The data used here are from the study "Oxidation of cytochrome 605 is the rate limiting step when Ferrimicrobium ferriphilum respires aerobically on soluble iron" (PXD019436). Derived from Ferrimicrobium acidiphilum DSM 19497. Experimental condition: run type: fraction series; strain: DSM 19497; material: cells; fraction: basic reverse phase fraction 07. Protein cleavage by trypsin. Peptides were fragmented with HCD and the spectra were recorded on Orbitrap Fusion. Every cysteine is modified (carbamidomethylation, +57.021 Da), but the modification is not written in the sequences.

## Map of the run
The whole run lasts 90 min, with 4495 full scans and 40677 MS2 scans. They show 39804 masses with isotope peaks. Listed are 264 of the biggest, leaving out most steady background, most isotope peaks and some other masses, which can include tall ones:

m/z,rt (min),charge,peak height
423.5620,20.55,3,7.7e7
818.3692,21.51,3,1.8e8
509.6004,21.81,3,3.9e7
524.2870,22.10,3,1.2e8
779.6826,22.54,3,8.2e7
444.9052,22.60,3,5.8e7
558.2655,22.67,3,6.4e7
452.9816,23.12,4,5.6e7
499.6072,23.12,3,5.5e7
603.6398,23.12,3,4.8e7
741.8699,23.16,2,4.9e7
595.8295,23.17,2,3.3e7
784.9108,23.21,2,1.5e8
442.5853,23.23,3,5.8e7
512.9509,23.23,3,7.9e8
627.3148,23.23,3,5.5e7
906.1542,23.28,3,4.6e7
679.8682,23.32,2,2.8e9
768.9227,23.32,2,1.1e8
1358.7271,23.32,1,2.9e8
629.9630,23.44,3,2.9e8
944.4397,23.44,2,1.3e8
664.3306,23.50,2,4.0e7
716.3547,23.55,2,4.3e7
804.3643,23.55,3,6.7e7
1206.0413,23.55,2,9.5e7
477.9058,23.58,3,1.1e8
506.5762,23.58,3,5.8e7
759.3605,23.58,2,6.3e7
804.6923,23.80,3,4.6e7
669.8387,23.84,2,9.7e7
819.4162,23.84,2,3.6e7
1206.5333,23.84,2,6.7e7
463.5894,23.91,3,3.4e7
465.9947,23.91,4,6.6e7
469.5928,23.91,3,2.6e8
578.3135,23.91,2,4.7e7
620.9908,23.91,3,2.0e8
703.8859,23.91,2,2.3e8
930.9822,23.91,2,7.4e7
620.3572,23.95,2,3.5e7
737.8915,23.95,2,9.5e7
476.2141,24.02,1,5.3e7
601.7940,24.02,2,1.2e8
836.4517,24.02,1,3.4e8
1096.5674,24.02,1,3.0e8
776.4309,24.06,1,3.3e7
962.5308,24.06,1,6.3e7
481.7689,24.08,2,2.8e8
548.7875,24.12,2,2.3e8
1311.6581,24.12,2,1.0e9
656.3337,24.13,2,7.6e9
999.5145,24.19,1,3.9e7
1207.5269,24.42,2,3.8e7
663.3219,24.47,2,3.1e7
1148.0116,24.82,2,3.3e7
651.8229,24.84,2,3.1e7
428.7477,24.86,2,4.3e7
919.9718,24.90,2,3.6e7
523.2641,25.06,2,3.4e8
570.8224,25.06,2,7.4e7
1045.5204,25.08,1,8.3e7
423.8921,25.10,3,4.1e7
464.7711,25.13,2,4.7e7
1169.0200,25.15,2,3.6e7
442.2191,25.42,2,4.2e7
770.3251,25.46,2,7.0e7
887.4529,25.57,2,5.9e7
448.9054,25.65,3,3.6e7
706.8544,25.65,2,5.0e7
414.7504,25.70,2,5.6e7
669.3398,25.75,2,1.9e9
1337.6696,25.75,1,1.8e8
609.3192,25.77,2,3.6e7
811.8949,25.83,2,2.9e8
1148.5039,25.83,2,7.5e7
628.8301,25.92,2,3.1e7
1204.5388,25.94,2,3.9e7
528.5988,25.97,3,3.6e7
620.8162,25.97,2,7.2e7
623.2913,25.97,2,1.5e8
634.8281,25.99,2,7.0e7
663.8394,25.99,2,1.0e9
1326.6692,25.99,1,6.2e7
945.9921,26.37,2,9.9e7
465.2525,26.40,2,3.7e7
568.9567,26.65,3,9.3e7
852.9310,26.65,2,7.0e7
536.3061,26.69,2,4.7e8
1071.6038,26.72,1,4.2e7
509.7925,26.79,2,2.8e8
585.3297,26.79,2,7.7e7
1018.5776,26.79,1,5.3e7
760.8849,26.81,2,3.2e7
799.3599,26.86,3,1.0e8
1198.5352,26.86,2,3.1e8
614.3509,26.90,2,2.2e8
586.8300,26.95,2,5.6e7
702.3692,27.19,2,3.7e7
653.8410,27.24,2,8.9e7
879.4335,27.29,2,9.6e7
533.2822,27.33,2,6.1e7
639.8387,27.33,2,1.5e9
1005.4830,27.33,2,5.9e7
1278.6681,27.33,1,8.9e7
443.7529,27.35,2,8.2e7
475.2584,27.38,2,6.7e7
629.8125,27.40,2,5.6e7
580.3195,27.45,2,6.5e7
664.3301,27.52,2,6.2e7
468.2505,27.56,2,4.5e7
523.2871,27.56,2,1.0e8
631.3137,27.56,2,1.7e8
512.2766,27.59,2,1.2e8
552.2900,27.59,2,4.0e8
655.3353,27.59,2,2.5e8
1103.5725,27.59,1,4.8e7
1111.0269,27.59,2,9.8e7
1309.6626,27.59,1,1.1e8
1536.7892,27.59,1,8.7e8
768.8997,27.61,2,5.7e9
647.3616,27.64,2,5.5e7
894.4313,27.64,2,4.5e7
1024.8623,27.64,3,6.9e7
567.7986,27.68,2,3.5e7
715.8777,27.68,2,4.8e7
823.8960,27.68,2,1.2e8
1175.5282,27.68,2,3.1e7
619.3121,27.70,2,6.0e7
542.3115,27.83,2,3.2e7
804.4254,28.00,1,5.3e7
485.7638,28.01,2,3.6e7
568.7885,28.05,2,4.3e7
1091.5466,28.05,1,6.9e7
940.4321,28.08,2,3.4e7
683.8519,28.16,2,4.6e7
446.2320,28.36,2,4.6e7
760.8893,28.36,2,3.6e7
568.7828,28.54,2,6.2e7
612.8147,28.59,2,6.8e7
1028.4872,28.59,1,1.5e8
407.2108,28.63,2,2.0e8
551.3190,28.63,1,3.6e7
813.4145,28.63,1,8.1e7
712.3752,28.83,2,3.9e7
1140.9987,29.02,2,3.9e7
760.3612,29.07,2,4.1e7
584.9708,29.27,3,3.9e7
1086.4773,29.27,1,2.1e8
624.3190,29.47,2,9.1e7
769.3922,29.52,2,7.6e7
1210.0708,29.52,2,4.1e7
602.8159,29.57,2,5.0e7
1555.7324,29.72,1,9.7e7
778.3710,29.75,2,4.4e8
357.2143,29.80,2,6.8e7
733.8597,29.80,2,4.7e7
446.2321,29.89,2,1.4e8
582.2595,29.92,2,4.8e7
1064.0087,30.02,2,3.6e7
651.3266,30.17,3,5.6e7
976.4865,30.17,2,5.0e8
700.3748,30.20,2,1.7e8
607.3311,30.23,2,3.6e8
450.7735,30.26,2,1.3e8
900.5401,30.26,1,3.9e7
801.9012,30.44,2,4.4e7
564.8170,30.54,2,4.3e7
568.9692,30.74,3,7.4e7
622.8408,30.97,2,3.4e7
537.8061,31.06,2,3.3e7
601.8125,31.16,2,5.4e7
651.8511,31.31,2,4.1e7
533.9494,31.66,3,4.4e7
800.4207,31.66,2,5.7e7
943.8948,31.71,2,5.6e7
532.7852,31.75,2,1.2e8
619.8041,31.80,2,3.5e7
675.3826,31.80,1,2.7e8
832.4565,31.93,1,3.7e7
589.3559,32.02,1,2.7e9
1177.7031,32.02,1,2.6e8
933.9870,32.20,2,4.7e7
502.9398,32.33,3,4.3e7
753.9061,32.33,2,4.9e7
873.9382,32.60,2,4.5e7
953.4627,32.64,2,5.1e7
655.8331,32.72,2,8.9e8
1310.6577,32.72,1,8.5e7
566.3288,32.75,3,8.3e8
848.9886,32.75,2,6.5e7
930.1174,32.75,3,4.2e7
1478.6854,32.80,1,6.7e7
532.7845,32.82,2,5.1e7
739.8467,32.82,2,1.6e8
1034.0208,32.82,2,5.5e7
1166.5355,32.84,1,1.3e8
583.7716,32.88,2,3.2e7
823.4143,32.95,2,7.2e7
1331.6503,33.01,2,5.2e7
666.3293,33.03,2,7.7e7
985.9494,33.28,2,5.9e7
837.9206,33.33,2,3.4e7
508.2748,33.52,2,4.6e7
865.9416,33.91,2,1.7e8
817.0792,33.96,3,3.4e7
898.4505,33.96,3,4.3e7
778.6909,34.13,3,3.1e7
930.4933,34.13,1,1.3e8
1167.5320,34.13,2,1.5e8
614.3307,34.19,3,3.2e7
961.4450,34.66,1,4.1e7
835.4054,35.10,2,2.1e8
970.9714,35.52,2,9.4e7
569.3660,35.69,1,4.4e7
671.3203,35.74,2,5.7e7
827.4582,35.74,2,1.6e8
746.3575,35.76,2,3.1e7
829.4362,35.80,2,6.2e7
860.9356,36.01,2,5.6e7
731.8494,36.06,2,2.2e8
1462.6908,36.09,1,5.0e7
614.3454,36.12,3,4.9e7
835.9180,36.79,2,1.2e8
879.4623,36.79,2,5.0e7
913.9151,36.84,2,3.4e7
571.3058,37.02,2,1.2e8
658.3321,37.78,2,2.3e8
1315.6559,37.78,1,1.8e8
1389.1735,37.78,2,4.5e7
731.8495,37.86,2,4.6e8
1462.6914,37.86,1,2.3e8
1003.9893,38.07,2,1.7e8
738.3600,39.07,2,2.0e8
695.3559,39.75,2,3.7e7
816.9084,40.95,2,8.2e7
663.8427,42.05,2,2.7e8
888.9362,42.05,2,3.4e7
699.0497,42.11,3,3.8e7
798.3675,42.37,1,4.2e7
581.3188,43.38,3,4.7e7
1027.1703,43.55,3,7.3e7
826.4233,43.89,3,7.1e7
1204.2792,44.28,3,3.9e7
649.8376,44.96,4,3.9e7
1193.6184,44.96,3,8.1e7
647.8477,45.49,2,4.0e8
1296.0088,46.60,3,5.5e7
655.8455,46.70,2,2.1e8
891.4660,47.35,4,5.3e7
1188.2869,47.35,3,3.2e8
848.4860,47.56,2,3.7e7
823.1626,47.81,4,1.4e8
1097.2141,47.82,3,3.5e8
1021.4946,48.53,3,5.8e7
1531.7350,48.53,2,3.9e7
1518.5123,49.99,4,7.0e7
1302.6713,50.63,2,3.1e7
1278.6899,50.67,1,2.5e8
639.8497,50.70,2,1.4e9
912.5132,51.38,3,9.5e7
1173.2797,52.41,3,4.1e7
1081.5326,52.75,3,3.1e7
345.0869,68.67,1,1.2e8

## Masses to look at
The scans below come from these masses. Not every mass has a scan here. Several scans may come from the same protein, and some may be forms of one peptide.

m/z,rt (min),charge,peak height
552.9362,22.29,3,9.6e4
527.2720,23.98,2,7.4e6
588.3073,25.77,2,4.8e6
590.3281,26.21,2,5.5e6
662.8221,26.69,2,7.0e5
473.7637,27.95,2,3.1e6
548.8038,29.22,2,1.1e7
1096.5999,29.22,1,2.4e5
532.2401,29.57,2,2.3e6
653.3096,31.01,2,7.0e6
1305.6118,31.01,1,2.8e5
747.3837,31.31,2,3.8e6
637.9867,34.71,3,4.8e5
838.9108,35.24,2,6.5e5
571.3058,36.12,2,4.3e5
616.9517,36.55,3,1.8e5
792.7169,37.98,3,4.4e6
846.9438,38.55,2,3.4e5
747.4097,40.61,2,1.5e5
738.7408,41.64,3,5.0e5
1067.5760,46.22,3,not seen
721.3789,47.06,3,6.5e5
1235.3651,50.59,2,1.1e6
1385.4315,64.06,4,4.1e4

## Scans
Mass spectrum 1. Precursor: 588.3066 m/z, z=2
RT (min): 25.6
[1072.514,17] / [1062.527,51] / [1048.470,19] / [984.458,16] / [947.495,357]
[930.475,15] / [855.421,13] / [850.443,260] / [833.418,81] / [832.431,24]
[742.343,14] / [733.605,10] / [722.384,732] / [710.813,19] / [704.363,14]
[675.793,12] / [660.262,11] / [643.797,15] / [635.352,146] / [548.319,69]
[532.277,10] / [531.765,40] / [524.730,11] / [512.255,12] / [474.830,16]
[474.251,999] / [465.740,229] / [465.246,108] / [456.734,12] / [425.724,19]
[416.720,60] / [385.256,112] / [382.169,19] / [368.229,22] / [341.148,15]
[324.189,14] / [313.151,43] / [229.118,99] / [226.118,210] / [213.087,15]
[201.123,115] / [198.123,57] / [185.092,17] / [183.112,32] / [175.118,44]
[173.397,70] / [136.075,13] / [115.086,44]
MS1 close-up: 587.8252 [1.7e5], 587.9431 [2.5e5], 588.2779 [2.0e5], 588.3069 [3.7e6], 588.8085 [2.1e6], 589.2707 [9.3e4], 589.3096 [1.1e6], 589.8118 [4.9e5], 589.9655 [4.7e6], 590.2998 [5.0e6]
Fragment ions: 474.25 y8++, 722.38 y6+, 947.50 y8+, 850.44 y7+, 465.74 y8-NH3++, 226.12 internal PQ, 635.35 y5+, 201.12 a2+, 385.26 y3+, 465.25 y8-H2O++, 229.12 b2+, 833.42 y7-NH3+, 548.32 y4+, 416.72 y7-H2O++, 198.12 internal PQ-CO, 1062.53 y9+, 175.12 y1+, 313.15 internal PQS, 531.77 y9++, 832.43 y7-H2O+, 368.23 y3-NH3+, 425.72 y7++, 185.09 internal DP-CO, 213.09 internal DP, 341.15 internal DPQ, 930.48 y8-NH3+, 136.08 imm Y
Match: IDPQSSYPLR
Certainty: very strong
Alternatives: none found
Source protein: Uncharacterized protein (FEAC_24340, A0A0D8FRA0)

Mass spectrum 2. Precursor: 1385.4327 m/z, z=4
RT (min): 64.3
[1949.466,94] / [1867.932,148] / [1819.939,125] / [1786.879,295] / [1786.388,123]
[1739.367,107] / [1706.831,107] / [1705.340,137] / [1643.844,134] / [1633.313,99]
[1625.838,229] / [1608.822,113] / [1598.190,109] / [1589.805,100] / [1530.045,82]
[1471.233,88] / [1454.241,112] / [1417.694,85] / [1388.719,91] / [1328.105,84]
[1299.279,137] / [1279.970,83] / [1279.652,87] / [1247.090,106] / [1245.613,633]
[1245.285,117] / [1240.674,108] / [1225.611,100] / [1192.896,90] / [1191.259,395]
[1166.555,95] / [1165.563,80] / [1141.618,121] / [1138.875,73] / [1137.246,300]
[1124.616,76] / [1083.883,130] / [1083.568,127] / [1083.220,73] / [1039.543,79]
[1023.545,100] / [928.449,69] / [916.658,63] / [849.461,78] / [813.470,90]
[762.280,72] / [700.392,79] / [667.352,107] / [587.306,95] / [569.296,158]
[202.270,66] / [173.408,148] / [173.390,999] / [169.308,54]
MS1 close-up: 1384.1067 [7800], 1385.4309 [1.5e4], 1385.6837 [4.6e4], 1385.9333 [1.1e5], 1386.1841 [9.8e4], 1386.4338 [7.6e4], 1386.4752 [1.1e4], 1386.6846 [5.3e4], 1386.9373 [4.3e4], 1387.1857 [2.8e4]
Fragment ions: no ion series assigned
Match: no reliable match

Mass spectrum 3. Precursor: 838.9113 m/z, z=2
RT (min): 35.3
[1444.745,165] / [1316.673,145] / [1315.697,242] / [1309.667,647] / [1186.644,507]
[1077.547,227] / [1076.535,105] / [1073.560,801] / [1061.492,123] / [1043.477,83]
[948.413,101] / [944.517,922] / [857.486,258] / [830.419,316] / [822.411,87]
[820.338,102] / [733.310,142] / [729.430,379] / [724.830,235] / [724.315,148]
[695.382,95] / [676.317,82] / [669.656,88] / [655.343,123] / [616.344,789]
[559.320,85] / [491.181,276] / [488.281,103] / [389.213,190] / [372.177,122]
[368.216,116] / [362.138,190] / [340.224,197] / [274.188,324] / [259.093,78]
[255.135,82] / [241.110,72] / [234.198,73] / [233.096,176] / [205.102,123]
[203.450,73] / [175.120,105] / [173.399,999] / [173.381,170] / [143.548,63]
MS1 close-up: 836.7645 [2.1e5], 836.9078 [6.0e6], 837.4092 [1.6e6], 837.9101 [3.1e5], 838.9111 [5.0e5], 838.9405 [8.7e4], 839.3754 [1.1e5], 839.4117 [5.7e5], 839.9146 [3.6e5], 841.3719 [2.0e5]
Fragment ions: 944.52 y9+, 1073.56 y10+, 616.34 y6+, 1186.64 y11+, 729.43 y7+, 274.19 y2+, 491.18 b4+, 857.49 y8+, 1315.70 y12+, 362.14 b3+, 389.21 y3+, 233.10 b2+, 1444.75 y13+, 733.31 b6+, 205.10 a2+, 1061.49 b9+, 372.18 internal EQ[+0.9840]L, 175.12 y1+, 488.28 y4+, 820.34 b7+, 948.41 b8+, 559.32 y5+, 1043.48 b9-H2O+, 259.09 internal EQ[+0.9840]
Match: TMEQ[+0.9840]LESQLGAVDVR
Certainty: very strong
Alternatives: none found
Source protein: General stress protein 69 (yhdN2, A0A0D8FV13)

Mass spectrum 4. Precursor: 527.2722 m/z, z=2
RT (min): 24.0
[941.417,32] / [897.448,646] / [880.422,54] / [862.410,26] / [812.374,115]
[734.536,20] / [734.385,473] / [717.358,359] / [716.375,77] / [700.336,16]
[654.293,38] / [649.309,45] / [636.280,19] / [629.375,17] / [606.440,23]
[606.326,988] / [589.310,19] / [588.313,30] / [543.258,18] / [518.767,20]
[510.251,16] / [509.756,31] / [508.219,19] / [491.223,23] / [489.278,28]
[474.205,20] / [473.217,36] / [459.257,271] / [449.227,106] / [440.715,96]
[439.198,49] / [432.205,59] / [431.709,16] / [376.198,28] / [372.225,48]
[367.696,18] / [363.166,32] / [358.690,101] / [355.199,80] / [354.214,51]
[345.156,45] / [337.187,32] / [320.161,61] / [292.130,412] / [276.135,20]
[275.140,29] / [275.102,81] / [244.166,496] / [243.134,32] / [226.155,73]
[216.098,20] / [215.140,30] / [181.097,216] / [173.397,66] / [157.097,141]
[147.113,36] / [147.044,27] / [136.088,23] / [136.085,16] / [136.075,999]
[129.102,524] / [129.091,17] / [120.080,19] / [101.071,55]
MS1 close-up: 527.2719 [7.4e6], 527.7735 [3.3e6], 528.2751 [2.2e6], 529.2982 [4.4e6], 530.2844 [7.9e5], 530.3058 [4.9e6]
Fragment ions: 136.08 imm Y, 606.33 y5+, 897.45 y7+, 129.10 a2+, 244.17 y2+, 734.39 y6+, 292.13 internal YQ, 717.36 y6-NH3+, 459.26 y4+, 157.10 b2+, 449.23 y7++, 358.69 y6-H2O++, 440.72 y7-NH3++, 355.20 y3-NH3+, 716.38 y6-H2O+, 226.16 y2-H2O+, 320.16 b3+, 101.07 imm Q, 880.42 y7-NH3+, 354.21 y3-H2O+, 439.20 internal YQF, 372.23 y3+, 345.16 internal QFS-H2O, 147.11 y1+, 363.17 internal QFS, 588.31 y5-H2O+, 491.22 internal QFSQ, 216.10 internal SQ, 276.14 internal QF, 120.08 imm F, 367.70 y6++
Match: GVYQFSQPK
Certainty: very strong
Alternatives: none found
Source protein: Uncharacterized protein (FEAC_24340, A0A0D8FRA0)

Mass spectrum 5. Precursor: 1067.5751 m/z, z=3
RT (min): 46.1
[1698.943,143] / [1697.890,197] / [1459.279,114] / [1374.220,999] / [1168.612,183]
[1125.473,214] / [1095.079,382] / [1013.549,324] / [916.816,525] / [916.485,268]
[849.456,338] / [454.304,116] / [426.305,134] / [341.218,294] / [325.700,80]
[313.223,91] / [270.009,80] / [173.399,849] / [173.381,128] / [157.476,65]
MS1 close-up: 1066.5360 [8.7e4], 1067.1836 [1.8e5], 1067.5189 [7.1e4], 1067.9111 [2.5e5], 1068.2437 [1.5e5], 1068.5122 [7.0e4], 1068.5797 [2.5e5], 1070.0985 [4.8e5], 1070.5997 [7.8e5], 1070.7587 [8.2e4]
Fragment ions: 1374.22 y25++, 1095.08 y20++, 849.46 y15++, 1013.55 y19++, 341.22 b4+, 1168.61 y21++, 454.30 b5+, 1459.28 y27++, 313.22 a4+
Match: GIIGLPSNLFYGTGIPACIVILDKENAQAR
Certainty: weak
Alternatives: none found
Source protein: site-specific DNA-methyltransferase (adenine-specific) (hsdM, A0A0D8FU30), if the peptide is right

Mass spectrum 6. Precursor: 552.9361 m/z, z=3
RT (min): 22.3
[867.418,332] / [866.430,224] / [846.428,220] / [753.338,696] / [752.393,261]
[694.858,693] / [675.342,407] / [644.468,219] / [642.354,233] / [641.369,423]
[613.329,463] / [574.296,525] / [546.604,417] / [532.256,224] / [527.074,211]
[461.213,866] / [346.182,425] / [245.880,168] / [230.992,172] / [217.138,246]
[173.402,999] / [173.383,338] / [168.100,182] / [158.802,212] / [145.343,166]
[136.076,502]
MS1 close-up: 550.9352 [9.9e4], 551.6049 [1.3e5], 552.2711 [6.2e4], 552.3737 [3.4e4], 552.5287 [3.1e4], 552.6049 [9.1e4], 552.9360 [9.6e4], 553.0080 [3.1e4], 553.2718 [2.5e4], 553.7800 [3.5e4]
Fragment ions: 461.21 y4+, 753.34 b7+, 574.30 y5+, 346.18 y3+, 546.60 p-NH3+++, 675.34 y6+, 217.14 a2+, 866.43 b8+, 532.26 b10-H2O++
Match: MIAHNGEINTIDGNR picked at isotope +2
Certainty: moderate
Alternatives: MIAHNGEIN[+0.9840]TIDGNR picked at isotope +1 (very weak)
Either deamidation, or the instrument picked a heavier isotope.
Source protein: Glutamate synthase [NADPH] large chain (gltB1, A0A0D8FV48)

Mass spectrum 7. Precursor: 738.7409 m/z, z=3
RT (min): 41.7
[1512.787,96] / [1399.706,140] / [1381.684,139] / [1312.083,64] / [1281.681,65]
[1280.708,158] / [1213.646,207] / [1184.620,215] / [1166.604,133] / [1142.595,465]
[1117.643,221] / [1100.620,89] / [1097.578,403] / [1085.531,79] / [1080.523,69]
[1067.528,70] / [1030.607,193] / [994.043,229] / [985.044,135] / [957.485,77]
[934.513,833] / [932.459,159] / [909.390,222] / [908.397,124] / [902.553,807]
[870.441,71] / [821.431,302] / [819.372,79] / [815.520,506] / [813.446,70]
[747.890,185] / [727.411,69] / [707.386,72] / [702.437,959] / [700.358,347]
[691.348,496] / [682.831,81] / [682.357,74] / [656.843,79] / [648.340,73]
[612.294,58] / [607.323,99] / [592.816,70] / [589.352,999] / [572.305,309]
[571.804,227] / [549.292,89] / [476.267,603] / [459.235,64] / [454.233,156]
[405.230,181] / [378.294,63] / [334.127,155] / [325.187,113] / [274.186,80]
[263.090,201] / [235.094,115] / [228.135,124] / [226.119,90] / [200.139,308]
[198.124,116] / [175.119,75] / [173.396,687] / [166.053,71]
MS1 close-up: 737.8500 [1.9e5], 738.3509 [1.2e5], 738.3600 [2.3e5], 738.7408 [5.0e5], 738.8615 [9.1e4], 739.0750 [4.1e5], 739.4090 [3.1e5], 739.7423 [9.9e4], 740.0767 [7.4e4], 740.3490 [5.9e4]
Fragment ions: 589.35 y5+, 702.44 y6+, 934.51 b9+, 902.55 y8+, 476.27 y4+, 815.52 y7+, 691.35 b13-H2O++, 1097.58 b10+, 700.36 b13++, 200.14 a2+, 821.43 b8+, 994.04 y18++, 1117.64 y10+, 1184.62 b11+, 1030.61 y9+, 747.89 b14-H2O++, 405.23 y3+, 1280.71 y11+, 1399.71 b13+, 1381.68 b13-H2O+, 985.04 y18-H2O++, 1166.60 b11-H2O+, 228.14 b2+, 1512.79 b14+, 1100.62 y10-NH3+, 549.29 b10++, 274.19 y2+, 656.84 b12++, 175.12 y1+, 813.45 b15++, 592.82 b11++, 459.24 y4-NH3+
Match: NLANTHGLIYSQSLLLAMVR
Certainty: very strong
Alternatives: none found
Source protein: Adenylosuccinate lyase (purB, A0A0D8FWF8)
Apparently also in the isolation window: MMAPILDEIAEDK/2 at m/z 738.36, with 263.09 b2+, 334.13 b3+, 819.37 y7+, 932.46 y8+, 1142.60 y10+

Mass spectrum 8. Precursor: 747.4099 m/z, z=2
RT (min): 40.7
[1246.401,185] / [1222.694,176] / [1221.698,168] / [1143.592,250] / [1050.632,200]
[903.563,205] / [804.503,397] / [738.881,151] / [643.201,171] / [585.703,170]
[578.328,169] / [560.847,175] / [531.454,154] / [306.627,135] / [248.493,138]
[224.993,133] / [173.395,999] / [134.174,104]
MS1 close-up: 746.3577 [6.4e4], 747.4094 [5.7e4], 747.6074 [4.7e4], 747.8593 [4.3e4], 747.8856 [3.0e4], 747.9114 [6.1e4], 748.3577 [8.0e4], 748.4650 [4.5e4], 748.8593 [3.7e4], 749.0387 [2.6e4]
Fragment ions: 804.50 y8+, 903.56 y9+, 1050.63 y10+, 1222.69 y12+ iso1, 578.33 y6+, 1221.70 y12+
Match: NGTGNFVLLGAVGFK
Certainty: strong
Alternatives: none found
Source protein: Uncharacterized protein (FEAC_24340, A0A0D8FRA0)

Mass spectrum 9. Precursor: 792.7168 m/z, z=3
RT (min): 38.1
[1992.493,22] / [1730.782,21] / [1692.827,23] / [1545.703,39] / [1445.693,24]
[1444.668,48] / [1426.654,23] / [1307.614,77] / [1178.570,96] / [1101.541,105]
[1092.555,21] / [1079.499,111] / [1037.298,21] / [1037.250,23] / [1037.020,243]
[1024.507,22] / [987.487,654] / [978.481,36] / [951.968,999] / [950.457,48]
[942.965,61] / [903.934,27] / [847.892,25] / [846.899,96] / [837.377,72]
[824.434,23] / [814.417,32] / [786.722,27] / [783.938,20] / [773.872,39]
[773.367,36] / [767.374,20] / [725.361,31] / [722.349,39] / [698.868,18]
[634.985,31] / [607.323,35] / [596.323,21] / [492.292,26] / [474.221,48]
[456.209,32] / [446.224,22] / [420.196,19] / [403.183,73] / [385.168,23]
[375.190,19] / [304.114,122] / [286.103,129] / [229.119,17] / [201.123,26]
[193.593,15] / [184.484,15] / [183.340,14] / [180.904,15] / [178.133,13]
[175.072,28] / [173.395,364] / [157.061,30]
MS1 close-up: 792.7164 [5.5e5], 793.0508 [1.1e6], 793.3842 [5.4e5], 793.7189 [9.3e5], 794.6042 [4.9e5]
Fragment ions: 951.97 y16++, 987.49 y17++, 1037.02 y18++, 286.10 b3-H2O+, 304.11 b3+, 1079.50 y9+, 1101.54 y19++, 1178.57 y10+, 846.90 y14++, 1307.61 y11+, 403.18 b4+, 837.38 y7+, 942.97 y16-H2O++, 474.22 b5+, 950.46 y8+, 1444.67 y12+, 773.87 y13++ iso1, 722.35 y6+, 978.48 y17-H2O++, 773.37 y13++, 607.32 y5+, 456.21 b5-H2O+, 725.36 internal PLFTHE, 157.06 b2-H2O+, 175.07 b2+, 786.72 p-H2O+++, 201.12 internal EV-CO, 492.29 y4+, 385.17 b4-H2O+, 1426.65 y12-H2O+, 446.22 a5+, 596.32 internal PLFTH, 375.19 a4+, 229.12 internal EV
Match: SSEVAPLFTHEVEIDDDFVAR
Certainty: very strong
Alternatives: none found
Source protein: Adenylosuccinate lyase (purB, A0A0D8FWF8)

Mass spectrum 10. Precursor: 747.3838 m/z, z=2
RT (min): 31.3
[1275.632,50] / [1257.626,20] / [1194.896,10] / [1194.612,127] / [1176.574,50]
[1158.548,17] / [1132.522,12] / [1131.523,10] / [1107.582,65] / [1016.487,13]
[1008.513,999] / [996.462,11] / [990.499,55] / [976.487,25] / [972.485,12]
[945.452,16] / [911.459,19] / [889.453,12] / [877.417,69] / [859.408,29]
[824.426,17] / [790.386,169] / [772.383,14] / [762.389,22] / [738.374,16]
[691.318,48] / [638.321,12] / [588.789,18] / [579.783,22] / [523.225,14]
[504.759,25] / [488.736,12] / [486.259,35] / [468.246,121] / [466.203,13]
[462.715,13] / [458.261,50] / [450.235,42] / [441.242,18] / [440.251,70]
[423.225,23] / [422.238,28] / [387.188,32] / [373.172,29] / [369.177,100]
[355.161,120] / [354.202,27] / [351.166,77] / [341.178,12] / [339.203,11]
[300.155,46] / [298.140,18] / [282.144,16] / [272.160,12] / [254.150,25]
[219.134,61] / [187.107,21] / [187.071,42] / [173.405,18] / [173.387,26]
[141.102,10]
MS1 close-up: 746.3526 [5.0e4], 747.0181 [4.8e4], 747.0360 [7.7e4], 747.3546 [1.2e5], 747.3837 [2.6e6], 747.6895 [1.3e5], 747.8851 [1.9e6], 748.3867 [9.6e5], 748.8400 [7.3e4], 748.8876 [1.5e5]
Fragment ions: 1008.51 y11+, 1194.61 y13+, 468.25 b5-H2O+, 369.18 b4-H2O+, 1107.58 y12+, 219.13 y2+, 990.50 y11-H2O+, 458.26 a5+, 1176.57 b13+, 1275.63 b14+, 300.16 b3+, 187.07 b2+, 486.26 b5+, 387.19 b4+, 504.76 y11++, 579.78 b13-H2O++, 187.11 internal SV, 1257.63 b14-H2O+, 911.46 y10+, 588.79 b13++, 824.43 y9+, 1158.55 b13-H2O+, 738.37 p-H2O++, 282.14 b3-H2O+, 523.23 internal PSGHSG, 466.20 internal PSGHS, 638.32 b14++, 272.16 a3+
Match: EGISVPSGHSGPAVSL
Certainty: very strong
Alternatives: none found
Source protein: Uncharacterized protein (FEAC_24340, A0A0D8FRA0)

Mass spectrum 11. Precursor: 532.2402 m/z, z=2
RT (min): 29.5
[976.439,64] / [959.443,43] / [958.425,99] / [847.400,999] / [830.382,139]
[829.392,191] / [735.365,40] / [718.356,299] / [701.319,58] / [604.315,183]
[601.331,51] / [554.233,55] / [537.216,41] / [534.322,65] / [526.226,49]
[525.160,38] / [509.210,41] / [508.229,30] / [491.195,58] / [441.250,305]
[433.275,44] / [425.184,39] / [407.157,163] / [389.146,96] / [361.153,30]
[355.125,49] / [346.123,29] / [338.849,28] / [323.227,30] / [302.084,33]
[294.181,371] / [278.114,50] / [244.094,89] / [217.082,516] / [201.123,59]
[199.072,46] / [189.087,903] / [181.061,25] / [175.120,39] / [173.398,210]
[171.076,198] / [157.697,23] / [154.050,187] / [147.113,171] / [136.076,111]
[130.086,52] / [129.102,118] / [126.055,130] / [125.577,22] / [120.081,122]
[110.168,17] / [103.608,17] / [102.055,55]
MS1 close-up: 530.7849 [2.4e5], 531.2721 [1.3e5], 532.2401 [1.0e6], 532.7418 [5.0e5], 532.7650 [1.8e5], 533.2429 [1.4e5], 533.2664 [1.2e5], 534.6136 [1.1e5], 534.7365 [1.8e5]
Fragment ions: 847.40 y6+, 189.09 a2+, 217.08 b2+, 294.18 y2+, 441.25 y3+, 718.36 y5+, 829.39 y6-H2O+, 604.32 y4+, 147.11 y1+, 407.16 internal ENY, 120.08 imm F, 129.10 y1-H2O+, 136.08 imm Y, 958.43 y7-H2O+, 389.15 internal ENY-H2O, 244.09 internal EN, 976.44 y7+, 102.06 imm E, 130.09 y1-NH3+, 278.11 internal NY, 199.07 b2-H2O+, 425.18 internal NYF, 346.12 b3+
Match: SEENYFFK
Certainty: very strong
Alternatives: none found
Source protein: Methionine--tRNA ligase (metG, A0A0D8FYT4)

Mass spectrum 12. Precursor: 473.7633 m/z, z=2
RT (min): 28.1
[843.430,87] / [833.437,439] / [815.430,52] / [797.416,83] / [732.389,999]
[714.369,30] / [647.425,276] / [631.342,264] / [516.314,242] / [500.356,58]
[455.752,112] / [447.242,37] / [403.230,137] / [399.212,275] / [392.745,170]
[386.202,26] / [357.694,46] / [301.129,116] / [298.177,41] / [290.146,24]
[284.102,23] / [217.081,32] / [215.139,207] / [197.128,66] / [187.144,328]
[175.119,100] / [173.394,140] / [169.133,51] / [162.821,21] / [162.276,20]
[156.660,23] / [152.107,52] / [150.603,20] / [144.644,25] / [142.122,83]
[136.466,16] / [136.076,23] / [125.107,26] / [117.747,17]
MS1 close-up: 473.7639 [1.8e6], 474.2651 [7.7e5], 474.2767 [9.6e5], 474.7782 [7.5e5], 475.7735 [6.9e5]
Fragment ions: 732.39 y6+, 833.44 y7+, 187.14 a2+, 631.34 y5+, 516.31 y4+, 215.14 b2+, 403.23 y3+, 175.12 y1+, 197.13 b2-H2O+, 815.43 y7-H2O+, 357.69 y6-H2O++, 298.18 b3-H2O+, 217.08 internal TD, 386.20 y3-NH3+, 290.15 y2+
Match: LTTDLLDR
Certainty: very strong
Alternatives: none found
Source protein: General stress protein 69 (yhdN2, A0A0D8FV13)

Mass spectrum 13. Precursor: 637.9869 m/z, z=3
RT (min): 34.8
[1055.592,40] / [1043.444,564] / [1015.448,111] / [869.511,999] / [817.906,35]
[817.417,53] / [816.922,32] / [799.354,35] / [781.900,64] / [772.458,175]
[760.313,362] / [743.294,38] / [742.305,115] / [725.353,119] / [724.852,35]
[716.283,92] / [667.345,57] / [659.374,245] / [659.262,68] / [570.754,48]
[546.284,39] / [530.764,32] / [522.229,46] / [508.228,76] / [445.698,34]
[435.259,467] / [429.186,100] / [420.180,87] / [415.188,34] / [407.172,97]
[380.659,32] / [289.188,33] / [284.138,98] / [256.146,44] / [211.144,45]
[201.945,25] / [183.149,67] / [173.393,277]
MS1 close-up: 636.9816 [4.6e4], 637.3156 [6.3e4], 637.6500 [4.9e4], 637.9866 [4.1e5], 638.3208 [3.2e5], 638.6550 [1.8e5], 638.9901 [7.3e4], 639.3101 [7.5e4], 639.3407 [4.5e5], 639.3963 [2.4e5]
Fragment ions: 869.51 y8+, 1043.44 b8+, 435.26 y8++, 760.31 b6+, 659.37 y6+, 772.46 y7+, 742.31 b6-H2O+, 1015.45 a8+, 429.19 b7++, 284.14 internal PW, 420.18 b7-H2O++, 659.26 b5+, 183.15 internal PI-CO, 570.75 b9++, 522.23 b8++, 211.14 internal PI, 256.15 internal PW-CO, 1055.59 y9+, 546.28 y5+, 289.19 y3+, 380.66 b6++
Match: DEREETPWPIIQEAAK
Certainty: very strong
Alternatives: none found
Source protein: Acyl-CoA dehydrogenase (acdA4, A0A0D8FTX5)

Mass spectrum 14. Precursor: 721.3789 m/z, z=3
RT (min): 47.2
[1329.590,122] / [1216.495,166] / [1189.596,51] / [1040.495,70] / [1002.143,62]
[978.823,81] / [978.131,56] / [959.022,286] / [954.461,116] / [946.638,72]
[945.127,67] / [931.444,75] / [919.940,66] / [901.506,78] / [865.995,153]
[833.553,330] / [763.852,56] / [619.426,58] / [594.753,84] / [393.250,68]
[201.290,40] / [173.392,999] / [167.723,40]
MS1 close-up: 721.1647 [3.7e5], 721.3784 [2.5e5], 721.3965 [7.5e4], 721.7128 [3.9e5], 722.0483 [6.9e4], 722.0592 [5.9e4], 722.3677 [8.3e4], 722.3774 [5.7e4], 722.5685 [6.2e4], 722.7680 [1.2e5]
Fragment ions: 833.55 y7+, 959.02 y16++, 1216.50 b11+, 866.00 y14++, 1329.59 b12+, 901.51 y15++, 946.64 y8+, 393.25 y3+, 619.43 y5+, 763.85 b14-NH3++
Match: GGMDASQYKDYILTLLFVK
Certainty: strong
Alternatives: none found
Source protein: site-specific DNA-methyltransferase (adenine-specific) (hsdM, A0A0D8FU30)

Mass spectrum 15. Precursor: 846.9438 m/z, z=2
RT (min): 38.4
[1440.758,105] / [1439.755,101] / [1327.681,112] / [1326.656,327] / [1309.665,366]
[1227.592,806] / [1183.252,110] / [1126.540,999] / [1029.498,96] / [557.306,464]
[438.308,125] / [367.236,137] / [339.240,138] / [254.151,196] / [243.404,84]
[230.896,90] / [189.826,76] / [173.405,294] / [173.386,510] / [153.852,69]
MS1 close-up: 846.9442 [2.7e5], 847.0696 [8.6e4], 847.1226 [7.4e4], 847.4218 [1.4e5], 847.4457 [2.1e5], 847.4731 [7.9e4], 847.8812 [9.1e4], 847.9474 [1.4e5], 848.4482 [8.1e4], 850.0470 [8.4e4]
Fragment ions: 1126.54 y10+, 1227.59 y11+, 557.31 y5+, 1326.66 y12+, 254.15 b3+, 339.24 a4+, 367.24 b4+, 1440.76 y13+ iso1, 1439.76 y13+, 1029.50 y9+
Match: GPVLVTPDELDPLGDR
Certainty: strong
Alternatives: none found
Source protein: Ureidoglycolate lyase (FEAC_17270, A0A0D8FT94)

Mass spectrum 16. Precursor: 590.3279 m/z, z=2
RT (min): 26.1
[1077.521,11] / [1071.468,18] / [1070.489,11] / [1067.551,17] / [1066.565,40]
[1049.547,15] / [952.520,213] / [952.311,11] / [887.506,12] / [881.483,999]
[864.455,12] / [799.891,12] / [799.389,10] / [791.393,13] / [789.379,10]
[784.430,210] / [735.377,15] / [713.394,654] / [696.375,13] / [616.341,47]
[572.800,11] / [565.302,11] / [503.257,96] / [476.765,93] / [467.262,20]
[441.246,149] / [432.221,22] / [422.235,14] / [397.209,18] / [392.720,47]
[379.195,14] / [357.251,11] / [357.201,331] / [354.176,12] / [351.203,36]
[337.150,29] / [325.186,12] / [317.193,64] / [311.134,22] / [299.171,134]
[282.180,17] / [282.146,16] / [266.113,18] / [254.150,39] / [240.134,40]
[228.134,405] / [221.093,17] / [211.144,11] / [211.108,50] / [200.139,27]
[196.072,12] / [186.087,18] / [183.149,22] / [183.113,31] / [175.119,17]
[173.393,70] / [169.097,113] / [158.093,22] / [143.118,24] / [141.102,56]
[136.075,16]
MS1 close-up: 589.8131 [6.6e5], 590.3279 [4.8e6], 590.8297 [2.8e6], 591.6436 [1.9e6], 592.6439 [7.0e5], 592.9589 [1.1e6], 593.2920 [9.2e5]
Fragment ions: 881.48 y9+, 713.39 y7+, 228.13 b2+, 357.20 y7++, 952.52 y10+, 784.43 y8+, 441.25 y9++, 299.17 b3+, 169.10 internal AP, 503.26 y5+, 476.77 y10++, 317.19 y3+, 141.10 internal AP-CO, 211.11 b2-NH3+, 616.34 y6+, 392.72 y8++, 240.13 internal APA, 1066.57 y11+, 200.14 a2+, 432.22 y4+, 158.09 y1-NH3+, 183.15 internal PI-CO, 467.26 b5+, 186.09 internal NA, 397.21 internal PIAD, 175.12 y1+, 282.18 internal API, 282.15 b3-NH3+, 1049.55 y11-NH3+, 379.20 b4-NH3+, 696.38 y7-NH3+, 864.46 y9-NH3+, 354.18 internal NAPA, 565.30 internal PAPIAD, 211.14 internal PI
Match: LNAPAPIADAAR
Certainty: very strong
Alternatives: none found
Source protein: Uncharacterized protein (FEAC_09070, A0A0D8FVZ7)

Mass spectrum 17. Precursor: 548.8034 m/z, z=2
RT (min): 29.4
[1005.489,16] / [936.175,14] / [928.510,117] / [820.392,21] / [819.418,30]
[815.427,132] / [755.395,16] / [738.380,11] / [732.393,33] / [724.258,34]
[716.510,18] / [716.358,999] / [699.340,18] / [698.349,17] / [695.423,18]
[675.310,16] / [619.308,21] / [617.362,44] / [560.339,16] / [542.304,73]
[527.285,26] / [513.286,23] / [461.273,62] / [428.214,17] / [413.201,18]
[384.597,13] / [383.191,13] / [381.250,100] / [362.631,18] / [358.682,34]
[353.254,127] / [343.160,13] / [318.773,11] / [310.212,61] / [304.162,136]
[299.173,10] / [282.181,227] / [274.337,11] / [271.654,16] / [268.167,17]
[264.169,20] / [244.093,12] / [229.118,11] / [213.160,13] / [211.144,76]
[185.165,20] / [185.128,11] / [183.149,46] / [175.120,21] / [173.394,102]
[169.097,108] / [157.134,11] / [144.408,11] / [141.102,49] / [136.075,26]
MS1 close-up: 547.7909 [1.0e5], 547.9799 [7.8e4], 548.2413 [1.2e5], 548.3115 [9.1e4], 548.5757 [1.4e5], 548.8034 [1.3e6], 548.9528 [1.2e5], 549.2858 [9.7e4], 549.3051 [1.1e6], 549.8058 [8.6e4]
Fragment ions: 716.36 y6+, 282.18 b3+, 304.16 y2+, 815.43 y7+, 353.25 a4+, 928.51 y8+, 169.10 b2+, 381.25 b4+, 211.14 internal PL, 310.21 internal PLV, 141.10 a2+, 183.15 internal PL-CO, 358.68 y6++, 513.29 y9++, 619.31 y5+, 175.12 y1+, 264.17 b3-H2O+, 185.17 internal LV-CO, 413.20 internal PSLD, 698.35 y6-H2O+, 213.16 internal LV, 229.12 internal LD
Match: APLVPSLDER
Certainty: very strong
Alternatives: none found
Source protein: Methionine--tRNA ligase (metG, A0A0D8FYT4)

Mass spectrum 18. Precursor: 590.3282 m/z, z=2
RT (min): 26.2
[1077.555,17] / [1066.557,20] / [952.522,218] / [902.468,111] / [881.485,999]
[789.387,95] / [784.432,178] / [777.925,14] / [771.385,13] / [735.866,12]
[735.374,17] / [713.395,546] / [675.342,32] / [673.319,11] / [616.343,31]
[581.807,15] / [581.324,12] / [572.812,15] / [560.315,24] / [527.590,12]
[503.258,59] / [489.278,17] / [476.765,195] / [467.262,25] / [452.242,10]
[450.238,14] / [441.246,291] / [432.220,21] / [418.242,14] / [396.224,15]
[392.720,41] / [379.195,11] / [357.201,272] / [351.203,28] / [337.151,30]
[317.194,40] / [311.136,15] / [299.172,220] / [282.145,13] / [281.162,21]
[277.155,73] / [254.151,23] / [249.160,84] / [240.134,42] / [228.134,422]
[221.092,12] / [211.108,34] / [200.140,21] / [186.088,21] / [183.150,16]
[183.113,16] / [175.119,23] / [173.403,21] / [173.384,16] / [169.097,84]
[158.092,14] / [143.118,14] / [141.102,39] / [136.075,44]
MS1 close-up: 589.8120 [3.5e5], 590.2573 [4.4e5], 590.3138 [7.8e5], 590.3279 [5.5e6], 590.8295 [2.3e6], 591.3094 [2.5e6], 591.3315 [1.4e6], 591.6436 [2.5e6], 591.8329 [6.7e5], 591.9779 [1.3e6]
Same precursor as scan 16 and at about the same time. Shared peaks include scan 16's y7++, y8+, y8++, y9+, y9++, y10+, y10++ and y11+.
Fragment ions: 881.49 y9+, 713.40 y7+, 228.13 b2+, 441.25 y9++, 357.20 y7++, 299.17 b3+, 952.52 y10+, 476.77 y10++, 784.43 y8+, 169.10 internal AP, 503.26 y5+, 240.13 internal APA, 392.72 y8++, 317.19 y3+, 141.10 internal AP-CO, 211.11 b2-NH3+, 616.34 y6+, 467.26 b5+, 175.12 y1+, 432.22 y4+, 186.09 internal NA, 281.16 b3-H2O+, 200.14 a2+, 1066.56 y11+, 396.22 b4+, 450.24 b5-NH3+, 158.09 y1-NH3+, 282.15 b3-NH3+, 581.32 p-H2O++, 379.20 b4-NH3+
Match: LNAPAPIADAAR
Certainty: very strong
Alternatives: none found
Source protein: Uncharacterized protein (FEAC_09070, A0A0D8FVZ7)

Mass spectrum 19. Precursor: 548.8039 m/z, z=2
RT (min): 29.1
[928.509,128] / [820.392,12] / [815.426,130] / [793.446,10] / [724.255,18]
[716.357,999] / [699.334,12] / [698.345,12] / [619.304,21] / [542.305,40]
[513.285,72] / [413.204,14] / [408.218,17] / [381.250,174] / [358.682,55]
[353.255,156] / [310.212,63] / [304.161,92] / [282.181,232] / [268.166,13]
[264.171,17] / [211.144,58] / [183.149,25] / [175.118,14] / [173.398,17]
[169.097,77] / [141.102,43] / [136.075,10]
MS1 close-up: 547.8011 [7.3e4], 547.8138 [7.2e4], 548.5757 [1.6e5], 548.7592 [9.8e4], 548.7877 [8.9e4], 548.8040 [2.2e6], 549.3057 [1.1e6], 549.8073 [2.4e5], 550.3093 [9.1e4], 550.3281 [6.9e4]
The same precursor as scan 17 and at about the same time. Recurring here: scan 17's y1+, y2+, y5+, y6+, y6++, y7+, y8+ and y9++.
Fragment ions: 716.36 y6+, 282.18 b3+, 381.25 b4+, 353.26 a4+, 815.43 y7+, 928.51 y8+, 304.16 y2+, 169.10 b2+, 513.29 y9++, 310.21 internal PLV, 211.14 internal PL, 358.68 y6++, 141.10 a2+, 183.15 internal PL-CO, 619.30 y5+, 264.17 b3-H2O+, 408.22 y7++, 175.12 y1+, 413.20 internal PSLD, 699.33 y6-NH3+, 698.35 y6-H2O+, 793.45 b8+
Match: APLVPSLDER
Certainty: very strong
Alternatives: none found
Source protein: Methionine--tRNA ligase (metG, A0A0D8FYT4)

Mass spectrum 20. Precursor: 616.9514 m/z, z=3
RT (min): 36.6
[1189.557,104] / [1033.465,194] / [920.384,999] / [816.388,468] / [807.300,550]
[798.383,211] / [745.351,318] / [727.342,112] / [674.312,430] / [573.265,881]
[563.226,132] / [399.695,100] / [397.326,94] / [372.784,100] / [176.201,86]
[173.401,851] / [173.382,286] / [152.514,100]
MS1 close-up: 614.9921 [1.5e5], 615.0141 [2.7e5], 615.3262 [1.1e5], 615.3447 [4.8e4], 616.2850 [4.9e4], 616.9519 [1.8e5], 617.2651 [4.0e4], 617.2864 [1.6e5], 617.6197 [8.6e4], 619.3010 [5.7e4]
Fragment ions: 920.38 b7+, 573.27 y5+, 807.30 b6+, 816.39 y8+, 674.31 y6+, 745.35 y7+, 798.38 y8-H2O+, 1033.47 b8+, 563.23 b4+, 727.34 y7-H2O+, 399.70 y8-H2O++
Match: DHYFDELLAATPDRAD
Certainty: strong
Alternatives: none found
Source protein: acetate--CoA ligase (acsA1, A0A0D8FU52)

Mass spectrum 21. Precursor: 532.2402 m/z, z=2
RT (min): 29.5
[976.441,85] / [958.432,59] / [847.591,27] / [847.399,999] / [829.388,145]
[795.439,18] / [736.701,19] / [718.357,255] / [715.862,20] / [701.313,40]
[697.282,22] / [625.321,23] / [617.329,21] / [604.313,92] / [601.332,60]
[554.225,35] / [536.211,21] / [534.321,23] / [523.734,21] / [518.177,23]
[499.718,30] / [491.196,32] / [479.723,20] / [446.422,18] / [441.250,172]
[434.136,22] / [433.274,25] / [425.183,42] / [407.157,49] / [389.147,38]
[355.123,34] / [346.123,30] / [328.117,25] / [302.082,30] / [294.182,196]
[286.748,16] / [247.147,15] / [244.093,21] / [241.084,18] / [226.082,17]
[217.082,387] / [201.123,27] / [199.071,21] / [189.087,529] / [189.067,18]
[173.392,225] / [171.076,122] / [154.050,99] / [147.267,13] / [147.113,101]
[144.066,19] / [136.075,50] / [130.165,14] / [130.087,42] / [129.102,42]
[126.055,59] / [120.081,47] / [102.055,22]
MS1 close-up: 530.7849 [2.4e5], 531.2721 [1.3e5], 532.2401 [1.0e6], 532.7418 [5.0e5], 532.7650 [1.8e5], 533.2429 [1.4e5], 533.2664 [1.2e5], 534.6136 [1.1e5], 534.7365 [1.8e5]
The same precursor as scan 11 and at about the same time. Shared peaks include scan 11's b3+, y1+, y2+, y3+, y4+, y5+, y6+ and y7+.
Fragment ions: 847.40 y6+, 189.09 a2+, 217.08 b2+, 718.36 y5+, 294.18 y2+, 441.25 y3+, 829.39 y6-H2O+, 147.11 y1+, 604.31 y4+, 976.44 y7+, 958.43 y7-H2O+, 136.08 imm Y, 407.16 internal ENY, 120.08 imm F, 130.09 y1-NH3+, 425.18 internal NYF, 129.10 y1-H2O+, 389.15 internal ENY-H2O, 554.23 internal ENYF, 346.12 b3+, 328.12 b3-H2O+, 102.06 imm E, 244.09 internal EN, 199.07 b2-H2O+, 479.72 y7-H2O++, 226.08 internal EN-H2O
Match: SEENYFFK
Certainty: very strong
Alternatives: none found
Source protein: Methionine--tRNA ligase (metG, A0A0D8FYT4)

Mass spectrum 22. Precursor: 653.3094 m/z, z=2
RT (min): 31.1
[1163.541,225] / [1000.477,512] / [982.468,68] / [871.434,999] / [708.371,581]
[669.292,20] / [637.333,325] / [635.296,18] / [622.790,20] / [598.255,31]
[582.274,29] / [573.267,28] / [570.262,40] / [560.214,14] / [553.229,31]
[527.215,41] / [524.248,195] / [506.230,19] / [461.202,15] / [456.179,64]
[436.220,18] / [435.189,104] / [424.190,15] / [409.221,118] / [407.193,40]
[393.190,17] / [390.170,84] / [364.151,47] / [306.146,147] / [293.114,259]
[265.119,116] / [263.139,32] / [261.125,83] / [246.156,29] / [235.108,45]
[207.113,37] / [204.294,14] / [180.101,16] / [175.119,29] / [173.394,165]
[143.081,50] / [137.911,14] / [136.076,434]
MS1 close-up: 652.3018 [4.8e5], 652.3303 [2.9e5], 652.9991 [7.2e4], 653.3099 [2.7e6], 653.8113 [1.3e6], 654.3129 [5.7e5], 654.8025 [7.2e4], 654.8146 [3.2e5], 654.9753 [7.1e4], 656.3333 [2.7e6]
Fragment ions: 871.43 y7+, 708.37 y6+, 1000.48 y8+, 136.08 imm Y, 637.33 y5+, 293.11 internal YE, 1163.54 y9+, 524.25 y4+, 306.15 b3+, 409.22 y3+, 265.12 internal YE-CO, 435.19 b4+, 982.47 y8-H2O+, 456.18 internal YEY, 143.08 b2+, 364.15 internal AYE, 235.11 internal AY, 527.22 internal AYEY, 570.26 a5+, 407.19 a4+, 207.11 internal AY-CO, 598.26 b5+, 246.16 y2+, 175.12 y1+, 582.27 y9++, 573.27 y9-H2O++, 669.29 b6+, 436.22 y7++
Match: AAYEYALDYAR
Certainty: very strong
Alternatives: none found
Source protein: Acyl-CoA dehydrogenase (acdA4, A0A0D8FTX5)

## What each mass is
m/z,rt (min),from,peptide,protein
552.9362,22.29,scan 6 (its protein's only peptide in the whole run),MIAHNGEINTIDGNR picked at isotope +2 (uncertain),gltB1 (rests on one peptide)
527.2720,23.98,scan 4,GVYQFSQPK,Uncharacterized protein (A0A0D8FRA0)
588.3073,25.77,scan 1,IDPQSSYPLR,Uncharacterized protein (A0A0D8FRA0)
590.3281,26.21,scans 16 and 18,LNAPAPIADAAR,Uncharacterized protein (A0A0D8FVZ7)
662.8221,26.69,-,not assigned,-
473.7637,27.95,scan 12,LTTDLLDR,yhdN2
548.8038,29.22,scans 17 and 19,APLVPSLDER,metG
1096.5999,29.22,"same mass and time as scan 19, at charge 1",APLVPSLDER,metG
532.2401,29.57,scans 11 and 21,SEENYFFK,metG
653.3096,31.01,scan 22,AAYEYALDYAR,acdA4
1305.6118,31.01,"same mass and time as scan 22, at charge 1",AAYEYALDYAR,acdA4
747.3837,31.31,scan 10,EGISVPSGHSGPAVSL,Uncharacterized protein (A0A0D8FRA0)
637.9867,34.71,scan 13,DEREETPWPIIQEAAK,acdA4
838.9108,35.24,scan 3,TMEQ[+0.9840]LESQLGAVDVR,yhdN2
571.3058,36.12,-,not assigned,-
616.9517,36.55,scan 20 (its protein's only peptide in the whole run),DHYFDELLAATPDRAD,acsA1 (rests on one peptide)
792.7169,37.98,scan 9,SSEVAPLFTHEVEIDDDFVAR,purB
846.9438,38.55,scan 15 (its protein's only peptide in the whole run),GPVLVTPDELDPLGDR,Ureidoglycolate lyase (A0A0D8FT94) (rests on one peptide)
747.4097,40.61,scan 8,NGTGNFVLLGAVGFK,Uncharacterized protein (A0A0D8FRA0)
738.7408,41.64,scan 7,NLANTHGLIYSQSLLLAMVR,purB
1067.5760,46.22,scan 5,GIIGLPSNLFYGTGIPACIVILDKENAQAR (uncertain),"hsdM, if the peptide is right"
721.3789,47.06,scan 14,GGMDASQYKDYILTLLFVK,hsdM
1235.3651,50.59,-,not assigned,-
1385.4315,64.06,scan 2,not assigned,-

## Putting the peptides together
- Scans 1, 4, 8 and 10: 4 peptides of Uncharacterized protein (FEAC_24340, A0A0D8FRA0). These scans cover residues 111-126, 295-318 and 561-570 of its 683 residues.
- Scans 3 and 12: 2 peptides of General stress protein 69 (yhdN2, A0A0D8FV13). These scans cover residues 294-316 of its 350 residues.
- Scans 7 and 9: 2 peptides of Adenylosuccinate lyase (purB, A0A0D8FWF8). These scans cover residues 42-62 and 348-367 of its 442 residues.
- Scans 11, 17, 19 and 21: 2 peptides of Methionine--tRNA ligase (metG, A0A0D8FYT4). These scans cover residues 155-162 and 370-379 of its 498 residues.
- Scans 13 and 22: 2 peptides of Acyl-CoA dehydrogenase (acdA4, A0A0D8FTX5). These scans cover residues 35-50 and 276-286 of its 404 residues.